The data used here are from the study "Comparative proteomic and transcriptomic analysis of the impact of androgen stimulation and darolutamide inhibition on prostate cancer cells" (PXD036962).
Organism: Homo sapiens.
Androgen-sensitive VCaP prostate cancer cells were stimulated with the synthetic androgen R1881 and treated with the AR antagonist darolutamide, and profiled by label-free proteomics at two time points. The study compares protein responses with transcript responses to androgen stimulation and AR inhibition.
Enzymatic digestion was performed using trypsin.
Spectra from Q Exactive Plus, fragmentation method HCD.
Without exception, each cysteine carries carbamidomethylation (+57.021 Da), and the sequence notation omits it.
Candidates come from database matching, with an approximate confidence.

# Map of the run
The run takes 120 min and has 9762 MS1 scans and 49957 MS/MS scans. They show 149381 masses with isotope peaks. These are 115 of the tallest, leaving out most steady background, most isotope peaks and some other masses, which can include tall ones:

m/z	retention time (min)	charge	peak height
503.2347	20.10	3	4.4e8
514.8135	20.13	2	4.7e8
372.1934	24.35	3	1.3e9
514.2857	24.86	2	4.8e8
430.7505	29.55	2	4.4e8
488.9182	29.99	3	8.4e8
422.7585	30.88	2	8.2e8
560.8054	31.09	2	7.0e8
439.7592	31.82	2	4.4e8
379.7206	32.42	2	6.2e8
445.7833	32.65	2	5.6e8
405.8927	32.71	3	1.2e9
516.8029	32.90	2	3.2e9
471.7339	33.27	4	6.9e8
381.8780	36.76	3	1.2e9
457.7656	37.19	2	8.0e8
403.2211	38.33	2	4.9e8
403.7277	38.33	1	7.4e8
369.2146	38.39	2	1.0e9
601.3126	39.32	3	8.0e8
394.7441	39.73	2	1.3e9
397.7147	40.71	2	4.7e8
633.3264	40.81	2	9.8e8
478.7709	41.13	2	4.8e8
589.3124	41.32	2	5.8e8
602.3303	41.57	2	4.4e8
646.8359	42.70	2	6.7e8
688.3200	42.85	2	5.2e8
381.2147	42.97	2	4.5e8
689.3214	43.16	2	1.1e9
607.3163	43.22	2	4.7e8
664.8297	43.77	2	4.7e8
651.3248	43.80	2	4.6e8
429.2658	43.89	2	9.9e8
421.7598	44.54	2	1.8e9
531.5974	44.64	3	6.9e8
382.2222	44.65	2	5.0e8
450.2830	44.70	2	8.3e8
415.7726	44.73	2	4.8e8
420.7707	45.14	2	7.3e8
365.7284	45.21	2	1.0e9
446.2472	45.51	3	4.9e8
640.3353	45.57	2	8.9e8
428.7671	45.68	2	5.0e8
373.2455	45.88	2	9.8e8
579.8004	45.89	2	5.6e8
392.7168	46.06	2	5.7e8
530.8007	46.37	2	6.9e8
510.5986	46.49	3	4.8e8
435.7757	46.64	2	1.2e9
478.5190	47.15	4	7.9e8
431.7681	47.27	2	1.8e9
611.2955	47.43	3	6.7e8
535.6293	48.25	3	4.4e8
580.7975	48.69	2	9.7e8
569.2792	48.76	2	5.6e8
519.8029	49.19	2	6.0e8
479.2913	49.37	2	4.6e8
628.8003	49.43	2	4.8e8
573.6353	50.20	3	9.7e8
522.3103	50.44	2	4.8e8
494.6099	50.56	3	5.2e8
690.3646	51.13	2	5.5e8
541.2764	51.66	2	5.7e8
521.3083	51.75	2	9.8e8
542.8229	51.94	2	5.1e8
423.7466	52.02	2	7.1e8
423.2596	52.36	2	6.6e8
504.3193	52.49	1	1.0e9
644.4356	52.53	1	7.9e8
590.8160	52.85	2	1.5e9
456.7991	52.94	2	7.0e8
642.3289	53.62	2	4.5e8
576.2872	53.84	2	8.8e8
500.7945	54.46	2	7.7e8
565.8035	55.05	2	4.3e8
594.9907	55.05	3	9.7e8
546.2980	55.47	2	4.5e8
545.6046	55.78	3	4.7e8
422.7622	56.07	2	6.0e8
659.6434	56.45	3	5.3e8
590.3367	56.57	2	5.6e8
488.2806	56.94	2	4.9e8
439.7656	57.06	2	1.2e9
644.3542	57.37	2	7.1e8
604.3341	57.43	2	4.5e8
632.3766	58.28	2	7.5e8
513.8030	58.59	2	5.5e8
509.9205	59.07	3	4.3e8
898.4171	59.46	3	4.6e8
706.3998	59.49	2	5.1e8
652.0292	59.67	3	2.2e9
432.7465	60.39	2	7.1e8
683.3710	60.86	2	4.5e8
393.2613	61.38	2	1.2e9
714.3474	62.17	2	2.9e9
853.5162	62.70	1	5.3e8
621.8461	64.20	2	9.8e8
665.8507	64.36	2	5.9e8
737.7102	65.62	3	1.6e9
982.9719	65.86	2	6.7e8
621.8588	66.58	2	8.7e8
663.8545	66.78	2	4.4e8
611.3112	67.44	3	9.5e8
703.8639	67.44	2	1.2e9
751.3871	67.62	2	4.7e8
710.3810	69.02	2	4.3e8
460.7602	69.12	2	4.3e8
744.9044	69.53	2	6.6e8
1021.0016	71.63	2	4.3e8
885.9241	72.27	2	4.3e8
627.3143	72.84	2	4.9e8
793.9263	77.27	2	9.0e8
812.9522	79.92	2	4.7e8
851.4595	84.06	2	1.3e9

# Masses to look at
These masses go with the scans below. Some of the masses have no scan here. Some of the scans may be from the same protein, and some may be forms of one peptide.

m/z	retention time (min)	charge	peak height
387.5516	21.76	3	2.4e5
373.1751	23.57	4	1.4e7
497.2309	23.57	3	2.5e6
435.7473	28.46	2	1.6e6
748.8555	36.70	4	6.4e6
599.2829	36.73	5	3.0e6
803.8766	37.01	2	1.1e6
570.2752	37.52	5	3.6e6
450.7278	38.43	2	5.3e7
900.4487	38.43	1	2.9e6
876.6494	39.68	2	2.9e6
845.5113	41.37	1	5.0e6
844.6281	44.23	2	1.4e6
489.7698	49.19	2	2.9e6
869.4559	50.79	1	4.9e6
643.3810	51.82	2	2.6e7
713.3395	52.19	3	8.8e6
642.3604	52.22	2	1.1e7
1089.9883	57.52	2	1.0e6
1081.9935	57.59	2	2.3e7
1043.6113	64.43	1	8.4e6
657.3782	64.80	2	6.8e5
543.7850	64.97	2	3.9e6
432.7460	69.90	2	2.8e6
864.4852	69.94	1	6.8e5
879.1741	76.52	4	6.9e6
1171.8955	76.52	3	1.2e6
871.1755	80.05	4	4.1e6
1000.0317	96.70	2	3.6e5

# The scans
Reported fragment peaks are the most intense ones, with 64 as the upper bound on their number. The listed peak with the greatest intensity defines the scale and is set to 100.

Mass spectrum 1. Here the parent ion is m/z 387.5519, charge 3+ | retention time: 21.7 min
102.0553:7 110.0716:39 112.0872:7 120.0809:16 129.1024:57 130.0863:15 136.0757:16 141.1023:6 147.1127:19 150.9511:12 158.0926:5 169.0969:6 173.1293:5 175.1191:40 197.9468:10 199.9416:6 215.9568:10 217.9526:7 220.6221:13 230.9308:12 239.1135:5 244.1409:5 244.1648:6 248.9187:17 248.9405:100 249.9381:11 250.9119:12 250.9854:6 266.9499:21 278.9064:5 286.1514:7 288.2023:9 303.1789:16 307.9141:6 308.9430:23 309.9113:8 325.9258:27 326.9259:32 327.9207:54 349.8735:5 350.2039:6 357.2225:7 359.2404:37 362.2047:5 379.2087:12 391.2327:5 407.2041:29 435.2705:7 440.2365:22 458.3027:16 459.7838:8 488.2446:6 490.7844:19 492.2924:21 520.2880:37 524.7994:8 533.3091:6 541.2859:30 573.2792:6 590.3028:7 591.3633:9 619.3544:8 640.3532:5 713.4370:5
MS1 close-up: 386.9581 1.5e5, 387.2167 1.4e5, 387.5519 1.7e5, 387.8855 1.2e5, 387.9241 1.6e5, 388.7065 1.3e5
Hits:
#1 RSYLVTHQR selected as M+1: 0.99
Ion assignments: 175.12 is y1, 303.18 is y2, 440.24 is y3, 220.62 is y3^2+, 541.29 is y4, 640.35 is y5, 244.14 is b2, 407.20 is b3, 520.29 is b4, 619.35 is b5, 158.09 is y1-NH3, 286.15 is y2-NH3, 379.21 is a3, 492.29 is a4, 591.36 is a5, 110.07 is Imm-H, 112.09 is Imm-R-NH3, 136.08 is Imm-Y

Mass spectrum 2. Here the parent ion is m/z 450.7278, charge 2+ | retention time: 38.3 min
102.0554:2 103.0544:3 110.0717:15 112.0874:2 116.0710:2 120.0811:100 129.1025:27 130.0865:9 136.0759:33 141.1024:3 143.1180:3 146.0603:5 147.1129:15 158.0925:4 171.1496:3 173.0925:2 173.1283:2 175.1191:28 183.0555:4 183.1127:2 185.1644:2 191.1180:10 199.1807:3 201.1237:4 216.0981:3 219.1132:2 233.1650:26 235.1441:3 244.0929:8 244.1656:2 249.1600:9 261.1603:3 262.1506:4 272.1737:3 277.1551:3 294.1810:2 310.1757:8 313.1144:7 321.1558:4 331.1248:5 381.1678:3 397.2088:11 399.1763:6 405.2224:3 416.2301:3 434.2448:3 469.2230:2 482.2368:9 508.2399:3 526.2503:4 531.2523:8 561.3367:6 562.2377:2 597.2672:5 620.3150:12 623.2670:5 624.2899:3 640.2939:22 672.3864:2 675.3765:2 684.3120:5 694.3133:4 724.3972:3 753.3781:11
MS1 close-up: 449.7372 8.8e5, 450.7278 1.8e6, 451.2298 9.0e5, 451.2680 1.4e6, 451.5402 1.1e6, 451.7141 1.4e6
Hits:
#1 FLNESYK: 0.99
Ion assignments: 147.11 is y1, 310.18 is y2, 397.21 is y3, 526.25 is y4, 640.29 is y5, 753.38 is y6, 261.16 is b2, 129.10 is y1-H2O, 130.09 is y1-NH3, 508.24 is y4-H2O, 623.27 is y5-NH3, 233.17 is a2, 216.10 is NE-CO internal, 244.09 is NE internal, 313.11 is NES-H2O internal, 331.12 is NES internal, 102.06 is Imm-E, 120.08 is Imm-F, 136.08 is Imm-Y

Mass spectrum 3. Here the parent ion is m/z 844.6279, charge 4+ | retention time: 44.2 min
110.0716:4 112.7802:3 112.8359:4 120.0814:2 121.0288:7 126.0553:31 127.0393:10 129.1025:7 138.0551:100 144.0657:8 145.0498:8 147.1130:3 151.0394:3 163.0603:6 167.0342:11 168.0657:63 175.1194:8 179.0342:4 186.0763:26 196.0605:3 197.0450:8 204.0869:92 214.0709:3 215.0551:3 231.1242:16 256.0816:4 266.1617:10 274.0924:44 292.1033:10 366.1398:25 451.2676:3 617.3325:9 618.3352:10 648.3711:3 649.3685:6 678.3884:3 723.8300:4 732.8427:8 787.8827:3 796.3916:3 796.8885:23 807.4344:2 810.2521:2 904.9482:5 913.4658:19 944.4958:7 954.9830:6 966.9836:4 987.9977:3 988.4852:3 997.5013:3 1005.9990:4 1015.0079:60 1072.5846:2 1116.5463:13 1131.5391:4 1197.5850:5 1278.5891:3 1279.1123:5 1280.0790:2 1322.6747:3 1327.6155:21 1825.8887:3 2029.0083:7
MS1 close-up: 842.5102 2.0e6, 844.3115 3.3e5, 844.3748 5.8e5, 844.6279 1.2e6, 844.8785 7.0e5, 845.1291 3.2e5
Hits:
#1 FLN[Glycan:HexNAc3Hex4NeuAc1]ESYKHEQVYIR selected as M+1: 0.90
Ion assignments: 175.12 is y1, 451.27 is y3, 678.39 is y5, 807.43 is y6, 944.50 is y7, 1072.58 is y8, 618.34 is y9^2+, 1322.67 is y10, 138.06 is ox HexNAc fragment, 144.07 is ox HexNAc fragment, 168.07 is ox HexNAc-2H2O, 186.08 is ox HexNAc-H2O, 204.09 is ox HexNAc, 274.09 is ox NeuAc-H2O, 292.10 is ox NeuAc, 366.14 is ox HexHexNAc, 913.47 is Y0^2+, 1015.01 is Y1^2+, 1116.55 is Y2^2+, 1197.59 is Y3^2+, 1278.59 is Y4^2+, 1825.89 is Y0, 2029.01 is Y1, 266.16 is KH internal, 110.07 is Imm-H, 120.08 is Imm-F

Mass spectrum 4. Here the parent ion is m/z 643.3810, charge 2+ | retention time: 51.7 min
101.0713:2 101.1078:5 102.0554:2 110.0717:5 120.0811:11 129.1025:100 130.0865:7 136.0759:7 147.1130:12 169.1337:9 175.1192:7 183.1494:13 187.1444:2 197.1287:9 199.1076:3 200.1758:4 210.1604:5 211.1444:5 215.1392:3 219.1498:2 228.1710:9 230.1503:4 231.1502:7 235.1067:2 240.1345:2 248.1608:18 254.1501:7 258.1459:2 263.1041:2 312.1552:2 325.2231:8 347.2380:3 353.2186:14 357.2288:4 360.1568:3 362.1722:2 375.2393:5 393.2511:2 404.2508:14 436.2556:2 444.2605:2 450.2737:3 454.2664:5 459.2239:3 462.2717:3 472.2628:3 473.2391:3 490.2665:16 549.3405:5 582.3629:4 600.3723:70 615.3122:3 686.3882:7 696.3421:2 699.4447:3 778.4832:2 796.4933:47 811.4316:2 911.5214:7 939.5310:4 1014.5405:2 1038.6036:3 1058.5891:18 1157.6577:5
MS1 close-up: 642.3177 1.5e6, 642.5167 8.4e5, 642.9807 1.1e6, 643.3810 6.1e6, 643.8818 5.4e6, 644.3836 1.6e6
Hits:
#1 KVFDPVPVGVTK: 0.99
Ion assignments: 147.11 is y1, 248.16 is y2, 404.25 is y4, 600.37 is y6, 699.44 is y7, 796.49 is y8, 911.52 is y9, 1058.59 is y10, 1157.66 is y11, 228.17 is b2, 375.24 is b3, 490.27 is b4, 686.39 is b6, 939.53 is b9, 1038.60 is b10, 129.10 is y1-H2O, 130.09 is y1-NH3, 230.15 is y2-H2O, 582.36 is y6-H2O, 778.48 is y8-H2O, 210.16 is b2-H2O, 211.14 is b2-NH3, 357.23 is b3-H2O, 473.24 is b4-NH3, 101.11 is a1, 200.18 is a2, 462.27 is a4, 169.13 is PV-CO internal, 197.13 is PV internal, 235.11 is FD-CO internal, 240.13 is GVT-H2O internal, 254.15 is PVG internal, 258.15 is GVT internal, 263.10 is FD internal, 312.16 is DPV internal, 353.22 is VPVG internal, 360.16 is FDP internal, 362.17 is VFD internal, 393.25 is PVPV internal, 450.27 is PVPVG internal, 454.27 is PVGVT internal, 459.22 is VFDP internal, 549.34 is PVPVGV internal, 120.08 is Imm-F

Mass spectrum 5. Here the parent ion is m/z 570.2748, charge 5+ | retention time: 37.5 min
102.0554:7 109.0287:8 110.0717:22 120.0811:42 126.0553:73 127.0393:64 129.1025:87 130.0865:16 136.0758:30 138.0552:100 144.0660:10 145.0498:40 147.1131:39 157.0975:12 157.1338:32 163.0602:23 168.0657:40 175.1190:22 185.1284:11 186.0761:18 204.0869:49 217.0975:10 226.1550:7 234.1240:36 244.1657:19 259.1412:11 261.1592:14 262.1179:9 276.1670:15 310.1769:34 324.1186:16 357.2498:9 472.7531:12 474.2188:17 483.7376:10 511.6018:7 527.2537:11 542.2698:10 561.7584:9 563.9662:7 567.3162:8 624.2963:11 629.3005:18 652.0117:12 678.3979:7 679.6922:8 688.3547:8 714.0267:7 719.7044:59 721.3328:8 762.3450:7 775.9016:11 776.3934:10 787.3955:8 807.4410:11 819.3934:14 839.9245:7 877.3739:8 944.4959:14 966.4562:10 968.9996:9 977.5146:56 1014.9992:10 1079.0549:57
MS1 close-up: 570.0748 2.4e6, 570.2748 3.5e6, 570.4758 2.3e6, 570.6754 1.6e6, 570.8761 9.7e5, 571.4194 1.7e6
Hits:
#1 KFLN[Glycan:HexNAc2Hex3]ESYKHEQVYIR selected as M+1: 0.90
Ion assignments: 175.12 is y1, 678.40 is y5, 807.44 is y6, 944.50 is y7, 472.75 is y7^2+, 839.92 is y13^2+, 276.17 is b2, 259.14 is b2-NH3, 138.06 is ox HexNAc fragment, 144.07 is ox HexNAc fragment, 168.07 is ox HexNAc-2H2O, 186.08 is ox HexNAc-H2O, 204.09 is ox HexNAc, 652.01 is Y0^3+, 719.70 is Y1^3+, 787.40 is Y2^3+, 977.51 is Y0^2+, 1079.05 is Y1^2+, 261.16 is FL internal, 102.06 is Imm-E, 110.07 is Imm-H, 120.08 is Imm-F, 136.08 is Imm-Y

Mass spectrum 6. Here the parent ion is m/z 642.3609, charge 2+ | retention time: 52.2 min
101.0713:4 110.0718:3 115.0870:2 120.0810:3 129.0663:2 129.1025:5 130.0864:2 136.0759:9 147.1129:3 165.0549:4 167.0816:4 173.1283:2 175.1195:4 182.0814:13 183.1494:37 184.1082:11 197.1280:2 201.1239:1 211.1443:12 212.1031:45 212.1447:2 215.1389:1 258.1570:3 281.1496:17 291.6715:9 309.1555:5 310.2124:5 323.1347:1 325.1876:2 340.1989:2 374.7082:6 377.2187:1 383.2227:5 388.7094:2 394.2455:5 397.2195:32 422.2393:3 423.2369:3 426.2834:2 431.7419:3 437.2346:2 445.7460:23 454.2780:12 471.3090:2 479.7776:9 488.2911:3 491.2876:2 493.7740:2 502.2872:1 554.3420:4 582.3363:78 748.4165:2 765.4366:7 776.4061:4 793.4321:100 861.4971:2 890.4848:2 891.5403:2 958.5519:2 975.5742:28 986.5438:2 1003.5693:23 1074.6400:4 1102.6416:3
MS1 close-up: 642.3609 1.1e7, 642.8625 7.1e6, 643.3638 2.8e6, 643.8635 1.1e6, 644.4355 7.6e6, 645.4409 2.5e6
Hits:
#1 RTPVQPNPIVY: 0.99
Ion assignments: 182.08 is y1, 281.15 is y2, 491.29 is y4, 258.16 is b2, 454.28 is b4, 582.34 is b5, 291.67 is b5^2+, 340.20 is b6^2+, 793.43 is b7, 397.22 is b7^2+, 890.48 is b8, 445.75 is b8^2+, 1003.57 is b9, 502.29 is b9^2+, 1102.64 is b10, 776.41 is b7-NH3, 388.71 is b7-NH3^2+, 437.23 is b8-NH3^2+, 986.54 is b9-NH3, 493.77 is b9-NH3^2+, 426.28 is a4, 554.34 is a5, 765.44 is a7, 975.57 is a9, 1074.64 is a10, 183.15 is PI-CO internal, 184.11 is PN-CO internal, 197.13 is PV internal, 211.14 is PI internal, 212.10 is PN internal, 309.16 is PNP internal, 310.21 is PIV internal, 325.19 is PVQ internal, 422.24 is PVQP internal, 101.07 is Imm-Q, 136.08 is Imm-Y

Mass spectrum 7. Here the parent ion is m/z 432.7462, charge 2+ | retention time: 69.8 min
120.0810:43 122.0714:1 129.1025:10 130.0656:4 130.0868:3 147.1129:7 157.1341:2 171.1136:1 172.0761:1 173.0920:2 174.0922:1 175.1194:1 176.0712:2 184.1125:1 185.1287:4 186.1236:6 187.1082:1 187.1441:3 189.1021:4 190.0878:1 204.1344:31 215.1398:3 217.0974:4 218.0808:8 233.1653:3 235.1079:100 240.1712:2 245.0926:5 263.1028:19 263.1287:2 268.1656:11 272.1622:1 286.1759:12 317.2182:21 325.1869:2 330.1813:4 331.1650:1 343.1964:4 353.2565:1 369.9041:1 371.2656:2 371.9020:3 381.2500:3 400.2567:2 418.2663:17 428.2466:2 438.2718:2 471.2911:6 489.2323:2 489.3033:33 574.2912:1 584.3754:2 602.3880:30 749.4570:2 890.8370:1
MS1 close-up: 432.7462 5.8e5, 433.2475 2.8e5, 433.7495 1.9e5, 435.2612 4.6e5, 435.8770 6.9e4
Hits:
#1 DFIATLGK: 0.99
Ion assignments: 147.11 is y1, 204.13 is y2, 317.22 is y3, 418.27 is y4, 489.30 is y5, 602.39 is y6, 749.46 is y7, 263.10 is b2, 129.10 is y1-H2O, 130.09 is y1-NH3, 186.12 is y2-H2O, 187.11 is y2-NH3, 400.26 is y4-H2O, 471.29 is y5-H2O, 584.38 is y6-H2O, 245.09 is b2-H2O, 235.11 is a2, 157.13 is IA-CO internal, 171.11 is LG internal, 173.09 is AT internal, 185.13 is IA internal, 187.14 is TL-CO internal, 215.14 is TL internal, 268.17 is IAT-H2O internal, 272.16 is TLG internal, 286.18 is IAT internal, 343.20 is ATLG internal, 120.08 is Imm-F

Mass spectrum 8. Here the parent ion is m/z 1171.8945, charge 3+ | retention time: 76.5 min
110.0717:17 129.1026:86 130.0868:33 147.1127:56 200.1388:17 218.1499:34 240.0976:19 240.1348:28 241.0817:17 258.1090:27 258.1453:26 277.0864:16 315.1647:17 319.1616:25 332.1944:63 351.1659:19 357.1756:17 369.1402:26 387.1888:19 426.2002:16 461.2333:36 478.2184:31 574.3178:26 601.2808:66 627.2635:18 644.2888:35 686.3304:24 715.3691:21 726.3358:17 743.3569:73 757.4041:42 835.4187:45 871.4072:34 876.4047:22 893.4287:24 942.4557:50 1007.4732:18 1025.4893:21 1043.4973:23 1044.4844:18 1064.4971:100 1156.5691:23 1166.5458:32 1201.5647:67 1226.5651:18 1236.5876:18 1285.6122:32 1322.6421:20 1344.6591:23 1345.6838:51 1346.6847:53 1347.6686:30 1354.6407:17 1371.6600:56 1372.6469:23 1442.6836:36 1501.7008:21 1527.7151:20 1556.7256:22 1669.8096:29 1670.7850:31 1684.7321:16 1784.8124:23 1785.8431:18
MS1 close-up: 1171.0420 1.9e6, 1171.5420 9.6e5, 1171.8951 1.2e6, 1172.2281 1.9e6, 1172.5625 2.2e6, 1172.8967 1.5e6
Hits:
#1 KEEQEVQATLESEEVDLNAGLHGNW[Dioxidation]TLENAK: 0.85
Ion assignments: 147.11 is y1, 218.15 is y2, 332.19 is y3, 461.23 is y4, 574.32 is y5, 893.43 is y7, 1007.47 is y8, 1064.50 is y9, 1201.56 is y10, 601.28 is y10^2+, 1371.66 is y12, 686.33 is y12^2+, 1442.68 is y13, 1556.73 is y14, 1669.81 is y15, 835.42 is y15^2+, 258.15 is b2, 387.19 is b3, 644.29 is b5, 743.36 is b6, 871.41 is b7, 942.46 is b8, 1043.50 is b9, 1156.57 is b10, 1285.61 is b11, 1372.65 is b12, 1501.70 is b13, 129.10 is y1-H2O, 130.09 is y1-NH3, 200.14 is y2-H2O, 315.16 is y3-NH3, 876.40 is y7-NH3, 240.13 is b2-H2O, 627.26 is b5-NH3, 726.34 is b6-NH3, 1025.49 is b9-H2O, 1354.64 is b12-H2O, 1344.66 is a12, 240.10 is EQ-H2O internal, 258.11 is EQ internal, 357.18 is QEV internal, 110.07 is Imm-H

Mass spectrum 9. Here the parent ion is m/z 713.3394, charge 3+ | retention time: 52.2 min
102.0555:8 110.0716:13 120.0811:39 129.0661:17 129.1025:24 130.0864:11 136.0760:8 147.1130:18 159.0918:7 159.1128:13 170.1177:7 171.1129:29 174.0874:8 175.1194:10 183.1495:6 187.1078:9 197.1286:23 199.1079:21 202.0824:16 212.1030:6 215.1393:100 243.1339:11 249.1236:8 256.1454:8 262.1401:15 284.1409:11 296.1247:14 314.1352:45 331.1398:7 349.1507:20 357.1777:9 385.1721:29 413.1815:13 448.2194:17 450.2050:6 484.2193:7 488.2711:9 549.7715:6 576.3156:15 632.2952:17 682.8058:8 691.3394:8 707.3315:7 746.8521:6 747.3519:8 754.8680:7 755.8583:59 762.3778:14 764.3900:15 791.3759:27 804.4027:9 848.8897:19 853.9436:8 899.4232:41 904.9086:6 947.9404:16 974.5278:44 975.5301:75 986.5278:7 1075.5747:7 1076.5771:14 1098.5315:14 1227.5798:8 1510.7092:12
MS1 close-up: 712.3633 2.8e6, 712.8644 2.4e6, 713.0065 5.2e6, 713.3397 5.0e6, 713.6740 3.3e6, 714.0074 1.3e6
Hits:
#1 EIPTDAPWEAQHADKWDK selected as M+1: 0.90
Ion assignments: 147.11 is y1, 262.14 is y2, 448.22 is y3, 576.32 is y4, 691.34 is y5, 762.38 is y6, 1098.53 is y9, 549.77 is y9^2+, 1227.58 is y10, 707.33 is y11^2+, 1510.71 is y12, 755.86 is y12^2+, 791.38 is y13^2+, 848.89 is y14^2+, 947.94 is y16^2+, 632.30 is y16^3+, 243.13 is b2, 129.10 is y1-H2O, 130.09 is y1-NH3, 746.85 is y12-H2O^2+, 747.35 is y12-NH3^2+, 102.06 is a1, 215.14 is a2, 171.11 is PT-CO internal, 199.11 is PT internal, 256.15 is PW-CO internal, 284.14 is PW internal, 296.12 is PTD-H2O internal, 314.14 is PTD internal, 385.17 is PTDA internal, 413.18 is PWE internal, 484.22 is APWE internal, 110.07 is Imm-H, 159.09 is Imm-W

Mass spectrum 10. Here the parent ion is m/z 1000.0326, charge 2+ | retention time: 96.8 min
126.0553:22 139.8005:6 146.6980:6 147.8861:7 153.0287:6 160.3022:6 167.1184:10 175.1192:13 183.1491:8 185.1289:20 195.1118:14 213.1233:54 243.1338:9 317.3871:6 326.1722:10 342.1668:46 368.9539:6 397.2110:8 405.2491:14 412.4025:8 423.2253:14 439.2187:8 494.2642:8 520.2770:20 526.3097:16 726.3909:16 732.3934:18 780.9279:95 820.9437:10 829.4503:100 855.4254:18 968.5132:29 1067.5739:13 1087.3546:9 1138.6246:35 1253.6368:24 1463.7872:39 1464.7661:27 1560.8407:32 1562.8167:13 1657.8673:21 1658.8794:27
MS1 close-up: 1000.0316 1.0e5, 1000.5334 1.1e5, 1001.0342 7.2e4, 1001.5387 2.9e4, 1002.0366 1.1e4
Hits:
#1 [Formyl]-AIEPPPLDAVIEAEHTLR: 0.85
Ion assignments: 175.12 is y1, 526.31 is y4, 726.39 is y6, 855.43 is y7, 968.51 is y8, 1067.57 is y9, 1138.62 is y10, 1253.64 is y11, 1463.79 is y13, 732.39 is y13^2+, 1560.84 is y14, 780.93 is y14^2+, 1657.87 is y15, 829.45 is y15^2+, 213.12 is b2, 342.17 is b3, 439.22 is b4, 820.94 is y15-NH3^2+, 195.11 is b2-H2O, 185.13 is a2, 243.13 is IE internal, 326.17 is PLD internal, 397.21 is PLDA internal, 405.25 is PPPL internal, 423.23 is PPLD internal, 494.26 is PPLDA internal, 520.28 is PPPLD internal, 1658.88 is y15 M+1

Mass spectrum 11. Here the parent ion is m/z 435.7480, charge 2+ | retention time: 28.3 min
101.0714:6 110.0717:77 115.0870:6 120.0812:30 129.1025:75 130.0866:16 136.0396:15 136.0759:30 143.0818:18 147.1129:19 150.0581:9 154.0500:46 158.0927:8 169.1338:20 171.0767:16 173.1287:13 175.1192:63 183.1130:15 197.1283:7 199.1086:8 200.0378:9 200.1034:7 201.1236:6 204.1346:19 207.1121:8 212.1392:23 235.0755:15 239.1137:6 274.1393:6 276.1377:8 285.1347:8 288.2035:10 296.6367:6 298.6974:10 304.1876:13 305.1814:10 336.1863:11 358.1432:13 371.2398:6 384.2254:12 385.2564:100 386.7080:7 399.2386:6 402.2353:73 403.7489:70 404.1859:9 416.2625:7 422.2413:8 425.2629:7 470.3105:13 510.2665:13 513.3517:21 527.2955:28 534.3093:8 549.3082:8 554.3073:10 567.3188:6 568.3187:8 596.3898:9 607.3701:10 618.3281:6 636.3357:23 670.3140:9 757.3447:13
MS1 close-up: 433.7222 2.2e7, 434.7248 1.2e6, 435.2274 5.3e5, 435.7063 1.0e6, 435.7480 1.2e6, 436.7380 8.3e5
Hits:
#1 [Gln->pyro-Glu]-QVM[Oxidation]KPLR: 0.99
Ion assignments: 175.12 is y1, 288.20 is y2, 385.26 is y3, 513.35 is y4, 358.14 is b3, 158.09 is y1-NH3, 596.39 is y5-CH4SO, 422.24 is b4-CH4SO, 183.11 is a2, 403.75 is parent-CH4SO^2+, 101.07 is Imm-Q
Apparently also in the isolation window: SM[Oxidation]SFPTGK/2 at m/z 435.71, with 147.11 is y1, 204.13 is y2, 235.08 is b2, 305.18 is y3, 402.24 is y4, 549.31 is y5, 636.34 is y6

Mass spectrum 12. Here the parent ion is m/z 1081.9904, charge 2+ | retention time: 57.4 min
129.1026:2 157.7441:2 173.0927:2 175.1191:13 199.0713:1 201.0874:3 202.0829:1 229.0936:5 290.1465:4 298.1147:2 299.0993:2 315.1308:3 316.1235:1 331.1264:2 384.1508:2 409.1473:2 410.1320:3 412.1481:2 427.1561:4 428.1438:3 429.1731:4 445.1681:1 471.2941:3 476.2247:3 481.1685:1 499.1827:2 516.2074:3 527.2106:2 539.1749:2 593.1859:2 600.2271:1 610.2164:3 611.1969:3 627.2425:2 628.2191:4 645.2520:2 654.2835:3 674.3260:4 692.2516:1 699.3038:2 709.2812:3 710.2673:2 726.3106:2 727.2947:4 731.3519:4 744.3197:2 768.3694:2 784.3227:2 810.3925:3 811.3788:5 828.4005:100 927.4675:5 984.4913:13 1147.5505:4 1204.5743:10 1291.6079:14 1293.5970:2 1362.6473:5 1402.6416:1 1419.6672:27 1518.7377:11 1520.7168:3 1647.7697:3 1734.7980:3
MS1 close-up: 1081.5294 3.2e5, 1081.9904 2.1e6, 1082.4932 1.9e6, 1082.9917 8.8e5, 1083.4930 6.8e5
Hits:
#1 AENNSEVGASGYGVPGPTWDR: 0.99
Ion assignments: 175.12 is y1, 290.15 is y2, 476.22 is y3, 674.33 is y5, 731.35 is y6, 828.40 is y7, 927.47 is y8, 984.49 is y9, 1147.55 is y10, 1204.57 is y11, 1291.61 is y12, 1362.65 is y13, 1419.67 is y14, 1518.74 is y15, 1647.77 is y16, 1734.80 is y17, 201.09 is b2, 315.13 is b3, 429.17 is b4, 516.21 is b5, 645.25 is b6, 744.32 is b7, 810.39 is y7-H2O, 811.38 is y7-NH3, 1402.64 is y14-NH3, 412.15 is b4-NH3, 499.18 is b5-NH3, 627.24 is b6-H2O, 628.22 is b6-NH3, 726.31 is b7-H2O, 727.29 is b7-NH3, 173.09 is a2, 202.08 is NS internal, 229.09 is NN internal, 298.11 is NNS-H2O internal, 316.12 is NNS internal, 331.13 is NSE internal, 445.17 is ENNS internal

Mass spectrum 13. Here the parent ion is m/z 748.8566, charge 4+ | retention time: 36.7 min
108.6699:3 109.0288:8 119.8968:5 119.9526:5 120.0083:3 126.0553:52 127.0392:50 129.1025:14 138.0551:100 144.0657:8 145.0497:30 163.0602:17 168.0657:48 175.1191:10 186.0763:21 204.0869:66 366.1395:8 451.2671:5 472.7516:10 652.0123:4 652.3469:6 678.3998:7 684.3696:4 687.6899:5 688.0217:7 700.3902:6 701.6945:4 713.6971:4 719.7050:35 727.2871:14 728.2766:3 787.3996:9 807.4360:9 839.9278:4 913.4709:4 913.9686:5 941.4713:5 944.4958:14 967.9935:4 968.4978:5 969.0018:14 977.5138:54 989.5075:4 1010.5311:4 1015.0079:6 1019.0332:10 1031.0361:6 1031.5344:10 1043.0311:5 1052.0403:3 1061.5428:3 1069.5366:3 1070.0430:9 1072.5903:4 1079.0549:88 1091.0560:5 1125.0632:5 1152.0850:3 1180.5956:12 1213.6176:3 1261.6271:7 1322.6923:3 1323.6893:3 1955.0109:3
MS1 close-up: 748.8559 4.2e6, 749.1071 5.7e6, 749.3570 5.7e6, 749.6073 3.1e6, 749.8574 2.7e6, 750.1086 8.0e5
Hits:
#1 KFLN[Glycan:HexNAc2Hex3Fuc1]ESYKHEQVYIR: 0.90
Ion assignments: 175.12 is y1, 451.27 is y3, 678.40 is y5, 807.44 is y6, 944.50 is y7, 472.75 is y7^2+, 1072.59 is y8, 1322.69 is y10, 839.93 is y13^2+, 913.47 is y14^2+, 1010.53 is b8, 138.06 is ox HexNAc fragment, 144.07 is ox HexNAc fragment, 168.07 is ox HexNAc-2H2O, 186.08 is ox HexNAc-H2O, 204.09 is ox HexNAc, 366.14 is ox HexHexNAc, 652.01 is Y0^3+, 719.71 is Y1^3+, 787.40 is Y2^3+, 977.51 is Y0^2+, 1079.05 is Y1^2+, 1152.09 is Y1+Fuc^2+, 1180.60 is Y2^2+, 1261.63 is Y3^2+, 652.35 is Y0^3+ M+1, 913.97 is y14^2+ M+1, 1323.69 is y10 M+1

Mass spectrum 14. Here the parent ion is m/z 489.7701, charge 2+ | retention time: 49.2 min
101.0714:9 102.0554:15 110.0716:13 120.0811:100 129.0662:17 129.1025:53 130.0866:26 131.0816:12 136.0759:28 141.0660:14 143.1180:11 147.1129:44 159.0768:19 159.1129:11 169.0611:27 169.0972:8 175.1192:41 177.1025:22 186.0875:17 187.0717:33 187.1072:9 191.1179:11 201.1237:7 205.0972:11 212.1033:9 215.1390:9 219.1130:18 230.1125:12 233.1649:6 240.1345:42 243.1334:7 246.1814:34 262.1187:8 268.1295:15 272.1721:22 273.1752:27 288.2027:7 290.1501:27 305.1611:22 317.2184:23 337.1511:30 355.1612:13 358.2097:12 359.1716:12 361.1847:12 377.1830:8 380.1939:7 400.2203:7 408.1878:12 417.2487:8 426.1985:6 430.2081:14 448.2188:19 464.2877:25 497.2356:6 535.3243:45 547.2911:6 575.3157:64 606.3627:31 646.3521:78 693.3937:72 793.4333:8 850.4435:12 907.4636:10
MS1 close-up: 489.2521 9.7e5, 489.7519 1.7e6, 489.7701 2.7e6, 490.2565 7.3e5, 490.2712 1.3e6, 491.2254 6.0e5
Hits:
#1 EGVSAAFAVK: 0.99
Ion assignments: 147.11 is y1, 246.18 is y2, 317.22 is y3, 464.29 is y4, 535.32 is y5, 606.36 is y6, 693.39 is y7, 187.07 is b2, 129.10 is y1-H2O, 130.09 is y1-NH3, 169.06 is b2-H2O, 268.13 is b3-H2O, 355.16 is b4-H2O, 426.20 is b5-H2O, 497.24 is b6-H2O, 102.06 is a1, 159.08 is a2, 212.10 is SAA-H2O internal, 230.11 is SAA internal, 290.15 is AAF internal, 361.18 is AAFA internal, 377.18 is SAAF internal, 120.08 is Imm-F

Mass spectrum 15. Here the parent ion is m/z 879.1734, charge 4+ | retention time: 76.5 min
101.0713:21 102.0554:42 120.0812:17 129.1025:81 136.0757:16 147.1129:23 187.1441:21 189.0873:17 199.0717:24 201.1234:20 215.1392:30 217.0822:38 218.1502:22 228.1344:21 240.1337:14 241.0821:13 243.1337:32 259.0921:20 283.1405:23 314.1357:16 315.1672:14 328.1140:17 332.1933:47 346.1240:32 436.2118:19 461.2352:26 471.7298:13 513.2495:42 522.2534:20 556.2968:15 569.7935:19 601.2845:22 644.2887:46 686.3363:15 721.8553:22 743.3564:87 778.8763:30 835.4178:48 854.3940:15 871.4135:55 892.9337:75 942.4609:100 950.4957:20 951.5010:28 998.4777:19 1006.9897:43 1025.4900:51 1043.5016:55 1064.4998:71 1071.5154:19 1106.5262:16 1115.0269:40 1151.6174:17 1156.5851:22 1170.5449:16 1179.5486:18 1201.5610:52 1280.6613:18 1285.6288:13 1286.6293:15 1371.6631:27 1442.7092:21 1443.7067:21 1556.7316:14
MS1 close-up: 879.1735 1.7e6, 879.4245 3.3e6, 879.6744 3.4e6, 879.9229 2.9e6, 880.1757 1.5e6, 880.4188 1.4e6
The same neutral mass as scan 8, at another charge and at about the same time. The peaks in common include scan 8's y4, y9, y10, y10^2+, y12, y12^2+, y13 and y15^2+.
Hits:
#1 KEEQEVQATLESEEVDLNAGLHGNW[Dioxidation]TLENAK: 0.85
Ion assignments: 147.11 is y1, 218.15 is y2, 332.19 is y3, 461.24 is y4, 1064.50 is y9, 1201.56 is y10, 601.28 is y10^2+, 1371.66 is y12, 686.34 is y12^2+, 1442.71 is y13, 721.86 is y13^2+, 778.88 is y14^2+, 835.42 is y15^2+, 892.93 is y16^2+, 1006.99 is y18^2+, 1071.52 is y19^2+, 1115.03 is y20^2+, 1179.55 is y21^2+, 644.29 is b5, 743.36 is b6, 871.41 is b7, 436.21 is b7^2+, 942.46 is b8, 471.73 is b8^2+, 1043.50 is b9, 522.25 is b9^2+, 1156.59 is b10, 1285.63 is b11, 129.10 is y1-H2O, 201.12 is y2-NH3, 315.17 is y3-NH3, 998.48 is y18-NH3^2+, 1170.54 is y21-H2O^2+, 240.13 is b2-H2O, 314.14 is b5-NH3^2+, 854.39 is b7-NH3, 1025.49 is b9-H2O, 513.25 is b9-H2O^2+, 569.79 is b10-H2O^2+, 187.14 is TL-CO internal, 189.09 is ES-CO internal, 199.07 is ES-H2O internal, 215.14 is TL internal, 217.08 is ES internal, 228.13 is VQ internal, 241.08 is EE-H2O internal, 243.13 is LE internal, 259.09 is EE internal, 328.11 is ESE-H2O internal, 346.12 is ESE internal, 101.07 is Imm-Q, 102.06 is Imm-E, 1286.63 is b11 M+1, 1443.71 is y13 M+1

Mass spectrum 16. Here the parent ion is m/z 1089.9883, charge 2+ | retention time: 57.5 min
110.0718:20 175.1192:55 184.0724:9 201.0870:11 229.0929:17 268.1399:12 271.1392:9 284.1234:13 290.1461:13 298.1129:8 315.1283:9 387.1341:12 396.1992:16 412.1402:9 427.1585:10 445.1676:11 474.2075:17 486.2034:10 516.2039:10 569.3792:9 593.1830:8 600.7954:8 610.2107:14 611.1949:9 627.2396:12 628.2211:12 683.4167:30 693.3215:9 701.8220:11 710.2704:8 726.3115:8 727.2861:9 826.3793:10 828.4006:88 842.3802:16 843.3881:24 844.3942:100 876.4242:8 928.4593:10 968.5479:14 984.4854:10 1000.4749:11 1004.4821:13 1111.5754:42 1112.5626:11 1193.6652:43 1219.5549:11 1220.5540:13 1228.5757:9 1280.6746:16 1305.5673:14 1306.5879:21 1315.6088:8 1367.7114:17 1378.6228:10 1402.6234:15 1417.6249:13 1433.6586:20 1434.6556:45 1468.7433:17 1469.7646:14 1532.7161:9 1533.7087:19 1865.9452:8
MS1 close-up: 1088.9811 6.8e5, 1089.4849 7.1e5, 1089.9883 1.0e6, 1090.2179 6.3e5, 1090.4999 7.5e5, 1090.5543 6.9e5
Hits:
#1 AENNSEVGASGYGVPGPTW[Oxidation]DR: 0.25
#2 AENNSEVGASGYGVP[Oxidation]GPTWDR: 0.15
The site of the modification is ambiguous.
Ion assignments for the leading candidate: 175.12 is y1, 290.15 is y2, 844.39 is y7, 1000.47 is y9, 1220.55 is y11, 1378.62 is y13, 201.09 is b2, 315.13 is b3, 516.20 is b5, 474.21 is y3-H2O, 826.38 is y7-H2O, 1417.62 is y14-H2O, 412.14 is b4-NH3, 627.24 is b6-H2O, 628.22 is b6-NH3, 726.31 is b7-H2O, 727.29 is b7-NH3, 445.17 is ENNS internal

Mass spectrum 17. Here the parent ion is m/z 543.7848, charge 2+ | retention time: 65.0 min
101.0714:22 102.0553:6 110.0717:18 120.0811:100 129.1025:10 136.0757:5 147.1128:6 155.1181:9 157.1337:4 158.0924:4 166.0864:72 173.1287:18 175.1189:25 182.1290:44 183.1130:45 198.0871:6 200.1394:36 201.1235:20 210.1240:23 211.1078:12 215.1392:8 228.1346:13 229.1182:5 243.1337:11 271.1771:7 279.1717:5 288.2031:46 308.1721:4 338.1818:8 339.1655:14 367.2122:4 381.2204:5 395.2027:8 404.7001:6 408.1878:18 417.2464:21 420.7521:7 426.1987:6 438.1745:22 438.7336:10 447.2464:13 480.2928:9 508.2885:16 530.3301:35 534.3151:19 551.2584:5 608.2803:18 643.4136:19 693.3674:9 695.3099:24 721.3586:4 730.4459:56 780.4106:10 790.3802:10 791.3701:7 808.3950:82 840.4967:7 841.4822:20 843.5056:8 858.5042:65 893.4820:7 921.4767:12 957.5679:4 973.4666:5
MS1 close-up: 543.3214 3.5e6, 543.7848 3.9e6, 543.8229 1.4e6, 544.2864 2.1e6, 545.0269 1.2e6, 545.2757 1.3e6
Hits:
#1 LSGLHGQDLF: 0.99
Ion assignments: 166.09 is y1, 279.17 is y2, 973.47 is y9, 201.12 is b2, 508.29 is b5, 693.37 is b7, 808.40 is b8, 404.70 is b8^2+, 921.48 is b9, 183.11 is b2-H2O, 338.18 is b7-H2O^2+, 790.38 is b8-H2O, 791.37 is b8-NH3, 173.13 is a2, 480.29 is a5, 893.48 is a9, 308.17 is GLH internal, 395.20 is SGLH internal, 438.17 is HGQD internal, 101.07 is Imm-Q, 110.07 is Imm-H, 120.08 is Imm-F

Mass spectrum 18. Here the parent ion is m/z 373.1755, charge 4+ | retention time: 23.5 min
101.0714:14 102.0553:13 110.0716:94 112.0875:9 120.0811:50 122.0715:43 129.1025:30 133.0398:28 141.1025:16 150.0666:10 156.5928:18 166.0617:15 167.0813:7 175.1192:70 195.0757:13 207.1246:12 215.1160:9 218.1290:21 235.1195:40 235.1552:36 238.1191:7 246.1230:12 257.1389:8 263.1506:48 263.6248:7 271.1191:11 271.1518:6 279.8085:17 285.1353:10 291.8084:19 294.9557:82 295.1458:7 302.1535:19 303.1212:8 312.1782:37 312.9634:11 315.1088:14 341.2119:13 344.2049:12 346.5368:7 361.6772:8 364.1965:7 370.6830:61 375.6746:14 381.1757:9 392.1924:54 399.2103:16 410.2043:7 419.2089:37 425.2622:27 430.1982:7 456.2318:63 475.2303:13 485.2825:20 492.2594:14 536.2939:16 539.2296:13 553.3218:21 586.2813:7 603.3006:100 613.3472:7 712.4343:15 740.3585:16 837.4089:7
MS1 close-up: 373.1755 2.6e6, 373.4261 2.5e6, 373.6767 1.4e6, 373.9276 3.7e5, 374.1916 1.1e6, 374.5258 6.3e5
Hits:
#1 [Formyl]-HLEMNPHFGSHR: 0.90
Ion assignments: 175.12 is y1, 312.18 is y2, 156.59 is y2^2+, 399.21 is y3, 456.23 is y4, 603.30 is y5, 302.15 is y5^2+, 740.36 is y6, 370.68 is y6^2+, 837.41 is y7, 419.21 is y7^2+, 279.81 is y7^3+, 166.06 is b1, 539.23 is b4, 361.68 is y6-H2O^2+, 410.20 is y7-H2O^2+, 207.12 is PH-CO internal, 235.12 is PH internal, 257.14 is HF-CO internal, 285.14 is HF internal, 102.06 is Imm-E, 110.07 is Imm-H, 112.09 is Imm-R-NH3, 120.08 is Imm-F

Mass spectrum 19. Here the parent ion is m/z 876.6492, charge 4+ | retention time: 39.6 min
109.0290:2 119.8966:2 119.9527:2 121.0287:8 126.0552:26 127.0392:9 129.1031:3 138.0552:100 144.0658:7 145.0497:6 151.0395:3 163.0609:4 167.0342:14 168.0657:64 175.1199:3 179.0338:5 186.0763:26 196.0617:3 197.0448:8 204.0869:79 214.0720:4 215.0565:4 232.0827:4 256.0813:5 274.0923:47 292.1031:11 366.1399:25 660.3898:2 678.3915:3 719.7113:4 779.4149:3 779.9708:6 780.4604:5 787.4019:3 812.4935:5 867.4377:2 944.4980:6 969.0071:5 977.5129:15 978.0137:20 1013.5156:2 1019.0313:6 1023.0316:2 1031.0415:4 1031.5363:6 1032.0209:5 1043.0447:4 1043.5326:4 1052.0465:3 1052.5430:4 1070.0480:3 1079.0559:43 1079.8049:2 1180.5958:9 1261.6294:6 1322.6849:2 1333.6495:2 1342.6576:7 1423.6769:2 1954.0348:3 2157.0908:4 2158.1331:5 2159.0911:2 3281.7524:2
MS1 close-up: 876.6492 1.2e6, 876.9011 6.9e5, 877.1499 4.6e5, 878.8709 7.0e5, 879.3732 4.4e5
Hits:
#1 KFLN[Glycan:HexNAc3Hex4NeuAc1]ESYKHEQVYIR selected as M+1: 0.90
Ion assignments: 175.12 is y1, 678.39 is y5, 944.50 is y7, 1322.68 is y10, 138.06 is ox HexNAc fragment, 144.07 is ox HexNAc fragment, 168.07 is ox HexNAc-2H2O, 186.08 is ox HexNAc-H2O, 204.09 is ox HexNAc, 274.09 is ox NeuAc-H2O, 292.10 is ox NeuAc, 366.14 is ox HexHexNAc, 719.71 is Y1^3+, 787.40 is Y2^3+, 977.51 is Y0^2+, 1079.06 is Y1^2+, 1180.60 is Y2^2+, 1261.63 is Y3^2+, 1342.66 is Y4^2+, 1423.68 is Y5^2+, 1954.03 is Y0, 2157.09 is Y1, 978.01 is Y0^2+ M+1

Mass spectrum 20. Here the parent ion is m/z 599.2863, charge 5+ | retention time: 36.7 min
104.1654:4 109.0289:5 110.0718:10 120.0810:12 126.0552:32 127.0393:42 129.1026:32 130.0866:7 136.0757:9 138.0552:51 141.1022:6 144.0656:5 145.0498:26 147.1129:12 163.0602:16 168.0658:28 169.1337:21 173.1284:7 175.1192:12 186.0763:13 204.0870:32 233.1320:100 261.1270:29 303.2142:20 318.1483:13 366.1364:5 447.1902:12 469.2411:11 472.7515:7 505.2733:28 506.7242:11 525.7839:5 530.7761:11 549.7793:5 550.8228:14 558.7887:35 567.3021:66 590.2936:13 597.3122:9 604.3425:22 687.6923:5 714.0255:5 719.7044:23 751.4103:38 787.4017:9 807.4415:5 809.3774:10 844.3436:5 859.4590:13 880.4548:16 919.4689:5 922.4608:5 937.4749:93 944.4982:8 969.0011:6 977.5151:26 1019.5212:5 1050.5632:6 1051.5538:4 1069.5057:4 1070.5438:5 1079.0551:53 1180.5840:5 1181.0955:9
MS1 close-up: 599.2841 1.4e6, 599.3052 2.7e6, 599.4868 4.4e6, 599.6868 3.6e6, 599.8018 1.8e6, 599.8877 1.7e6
Hits:
#1 KFLN[Glycan:HexNAc2Hex3Fuc1]ESYKHEQVYIR: 0.90
Ion assignments: 175.12 is y1, 807.44 is y6, 944.50 is y7, 472.75 is y7^2+, 138.06 is ox HexNAc fragment, 144.07 is ox HexNAc fragment, 168.07 is ox HexNAc-2H2O, 186.08 is ox HexNAc-H2O, 204.09 is ox HexNAc, 366.14 is ox HexHexNAc, 719.70 is Y1^3+, 787.40 is Y2^3+, 977.52 is Y0^2+, 1079.06 is Y1^2+, 1180.58 is Y2^2+, 110.07 is Imm-H, 120.08 is Imm-F, 136.08 is Imm-Y, 1181.10 is Y2^2+ M+1

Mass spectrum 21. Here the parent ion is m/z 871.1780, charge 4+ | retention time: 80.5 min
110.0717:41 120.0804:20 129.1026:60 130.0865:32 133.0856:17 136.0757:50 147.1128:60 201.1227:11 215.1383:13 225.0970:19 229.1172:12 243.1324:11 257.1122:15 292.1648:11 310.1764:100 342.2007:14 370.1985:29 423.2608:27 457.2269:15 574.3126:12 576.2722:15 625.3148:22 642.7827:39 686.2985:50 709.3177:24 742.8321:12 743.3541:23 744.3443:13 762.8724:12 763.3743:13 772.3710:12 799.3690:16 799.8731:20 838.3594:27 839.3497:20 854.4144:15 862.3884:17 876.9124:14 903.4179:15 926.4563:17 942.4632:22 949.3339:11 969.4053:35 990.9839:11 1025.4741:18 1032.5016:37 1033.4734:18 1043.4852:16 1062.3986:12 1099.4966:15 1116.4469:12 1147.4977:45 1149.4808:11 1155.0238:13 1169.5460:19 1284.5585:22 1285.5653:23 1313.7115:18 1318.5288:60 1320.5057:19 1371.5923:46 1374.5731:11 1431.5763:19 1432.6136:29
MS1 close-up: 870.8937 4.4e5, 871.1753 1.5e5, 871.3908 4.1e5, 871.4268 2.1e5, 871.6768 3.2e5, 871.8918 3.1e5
Against scan 8, this peptide measures about 31.98 Da lighter. Shared peaks include scan 8's b6, b8, b9, y1 and y5. Shifted by that mass: scan 8's y9 to 1032.50.
Hits:
#1 KEEQEVQATLESEEVDLNAGLHGNWTLENAK: 0.90
Ion assignments: 147.11 is y1, 574.31 is y5, 1032.50 is y9, 1169.55 is y10, 762.87 is y14^2+, 876.91 is y16^2+, 926.46 is y17^2+, 990.98 is y18^2+, 743.35 is b6, 942.46 is b8, 1043.49 is b9, 129.10 is y1-H2O, 130.09 is y1-NH3, 201.12 is y2-NH3, 576.27 is y10-H2O^2+, 1155.02 is y21-NH3^2+, 1025.47 is b9-H2O, 742.83 is b13-NH3^2+, 457.23 is EVDL internal, 110.07 is Imm-H, 763.37 is y14^2+ M+1

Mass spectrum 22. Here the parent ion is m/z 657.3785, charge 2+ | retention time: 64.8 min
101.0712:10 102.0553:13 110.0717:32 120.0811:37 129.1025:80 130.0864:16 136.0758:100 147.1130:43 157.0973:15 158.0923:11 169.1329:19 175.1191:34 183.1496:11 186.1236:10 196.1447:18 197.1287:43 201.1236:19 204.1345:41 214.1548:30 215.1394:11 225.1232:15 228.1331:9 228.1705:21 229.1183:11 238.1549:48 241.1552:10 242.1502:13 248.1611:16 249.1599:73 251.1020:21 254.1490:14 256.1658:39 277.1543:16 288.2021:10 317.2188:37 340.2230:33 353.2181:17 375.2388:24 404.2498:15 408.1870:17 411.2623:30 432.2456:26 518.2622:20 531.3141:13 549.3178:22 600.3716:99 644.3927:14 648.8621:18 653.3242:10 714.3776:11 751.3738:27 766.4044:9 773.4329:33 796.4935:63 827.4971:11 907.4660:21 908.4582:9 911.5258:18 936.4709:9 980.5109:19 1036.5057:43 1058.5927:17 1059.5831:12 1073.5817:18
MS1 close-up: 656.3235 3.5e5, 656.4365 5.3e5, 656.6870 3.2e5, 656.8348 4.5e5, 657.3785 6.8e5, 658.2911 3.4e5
Hits:
#1 K[Formyl]VFDPVPVGVTK: 0.45
#2 [Formyl]-KVFDPVPVGVTK: 0.40
The site of the modification is ambiguous.
Ion assignments for the leading candidate: 147.11 is y1, 248.16 is y2, 404.25 is y4, 600.37 is y6, 796.49 is y8, 911.53 is y9, 1058.59 is y10, 256.17 is b2, 518.26 is b4, 714.38 is b6, 130.09 is y1-NH3, 238.15 is b2-H2O, 129.10 is a1, 228.17 is a2, 375.24 is a3, 648.86 is parent-NH3^2+, 254.15 is PVG internal, 353.22 is VPVG internal, 120.08 is Imm-F

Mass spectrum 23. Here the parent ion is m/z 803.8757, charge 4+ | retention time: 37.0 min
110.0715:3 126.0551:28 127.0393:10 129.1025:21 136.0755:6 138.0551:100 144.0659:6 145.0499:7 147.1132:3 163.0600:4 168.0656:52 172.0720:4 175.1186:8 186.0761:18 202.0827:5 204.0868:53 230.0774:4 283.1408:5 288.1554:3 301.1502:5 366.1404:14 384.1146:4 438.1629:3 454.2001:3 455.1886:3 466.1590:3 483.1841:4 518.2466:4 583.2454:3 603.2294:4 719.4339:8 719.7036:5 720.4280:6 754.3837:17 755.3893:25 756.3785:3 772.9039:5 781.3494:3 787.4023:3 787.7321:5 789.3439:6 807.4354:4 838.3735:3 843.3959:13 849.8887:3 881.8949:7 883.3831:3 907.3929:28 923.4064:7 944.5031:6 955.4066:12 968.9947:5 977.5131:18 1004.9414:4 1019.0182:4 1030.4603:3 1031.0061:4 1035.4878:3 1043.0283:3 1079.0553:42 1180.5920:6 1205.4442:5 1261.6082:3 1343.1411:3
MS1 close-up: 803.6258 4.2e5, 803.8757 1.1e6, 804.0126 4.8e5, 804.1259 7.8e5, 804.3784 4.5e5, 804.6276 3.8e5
Hits:
#1 KFLN[Glycan:HexNAc3Hex4]ESYKHEQVYIR selected as M+1: 0.90
Ion assignments: 175.12 is y1, 807.44 is y6, 944.50 is y7, 138.06 is ox HexNAc fragment, 144.07 is ox HexNAc fragment, 168.07 is ox HexNAc-2H2O, 186.08 is ox HexNAc-H2O, 204.09 is ox HexNAc, 366.14 is ox HexHexNAc, 719.70 is Y1^3+, 787.40 is Y2^3+, 977.51 is Y0^2+, 1079.06 is Y1^2+, 1180.59 is Y2^2+, 1261.61 is Y3^2+, 110.07 is Imm-H, 136.08 is Imm-Y, 787.73 is Y2^3+ M+1

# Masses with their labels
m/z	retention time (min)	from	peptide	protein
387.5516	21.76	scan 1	RSYLVTHQR selected as M+1	ZNF316
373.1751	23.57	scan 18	[Formyl]-HLEMNPHFGSHR	DHX9
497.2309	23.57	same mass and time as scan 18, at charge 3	[Formyl]-HLEMNPHFGSHR	DHX9
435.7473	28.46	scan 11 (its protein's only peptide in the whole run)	[Gln->pyro-Glu]-QVM[Oxidation]KPLR	RALBP1 (rests on one peptide)
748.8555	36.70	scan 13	KFLN[Glycan:HexNAc2Hex3Fuc1]ESYKHEQVYIR	ACP3
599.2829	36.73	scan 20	KFLN[Glycan:HexNAc2Hex3Fuc1]ESYKHEQVYIR	ACP3
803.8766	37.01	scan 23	KFLN[Glycan:HexNAc3Hex4]ESYKHEQVYIR selected as M+1	ACP3
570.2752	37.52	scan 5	KFLN[Glycan:HexNAc2Hex3]ESYKHEQVYIR selected as M+1	ACP3
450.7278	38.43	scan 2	FLNESYK	ACP3
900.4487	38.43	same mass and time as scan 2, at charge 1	FLNESYK	ACP3
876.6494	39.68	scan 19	KFLN[Glycan:HexNAc3Hex4NeuAc1]ESYKHEQVYIR selected as M+1	ACP3
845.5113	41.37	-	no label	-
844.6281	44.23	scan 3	FLN[Glycan:HexNAc3Hex4NeuAc1]ESYKHEQVYIR selected as M+1	ACP3
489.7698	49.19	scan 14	EGVSAAFAVK	BZW1
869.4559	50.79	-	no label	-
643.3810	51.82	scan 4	KVFDPVPVGVTK	DHX9
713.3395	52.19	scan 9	EIPTDAPWEAQHADKWDK selected as M+1	-
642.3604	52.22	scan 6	RTPVQPNPIVY	NDUFB10
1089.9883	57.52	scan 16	AENNSEVGASGYGVPGPTW[Oxidation]DR (only a guess)	DHX9, if the peptide is right
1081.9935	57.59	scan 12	AENNSEVGASGYGVPGPTWDR	DHX9
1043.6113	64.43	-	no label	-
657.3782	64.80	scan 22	K[Formyl]VFDPVPVGVTK (site uncertain)	DHX9
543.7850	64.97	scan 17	LSGLHGQDLF	ACP3
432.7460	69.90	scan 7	DFIATLGK	ACP3
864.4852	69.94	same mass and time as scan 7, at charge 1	DFIATLGK	ACP3
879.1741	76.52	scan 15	KEEQEVQATLESEEVDLNAGLHGNW[Dioxidation]TLENAK	DHX9
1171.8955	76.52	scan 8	KEEQEVQATLESEEVDLNAGLHGNW[Dioxidation]TLENAK	DHX9
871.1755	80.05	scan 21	KEEQEVQATLESEEVDLNAGLHGNWTLENAK	DHX9
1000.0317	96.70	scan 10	[Formyl]-AIEPPPLDAVIEAEHTLR	DHX9

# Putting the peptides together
- Scans 2, 3, 5, 7, 13, 17, 19, 20 and 23: 5 peptides of Prostatic acid phosphatase (ACP3, P15309). These scans cover residues 91-105 and 186-203 of its 386 residues.
- Scans 4, 8, 10, 12, 15, 18, 21 and 22: 5 peptides of ATP-dependent RNA helicase A (DHX9, Q08211). These scans cover residues 121-141, 152-182, 669-680, 697-708 and 820-837 of its 1270 residues. Scan 16 may belong here too.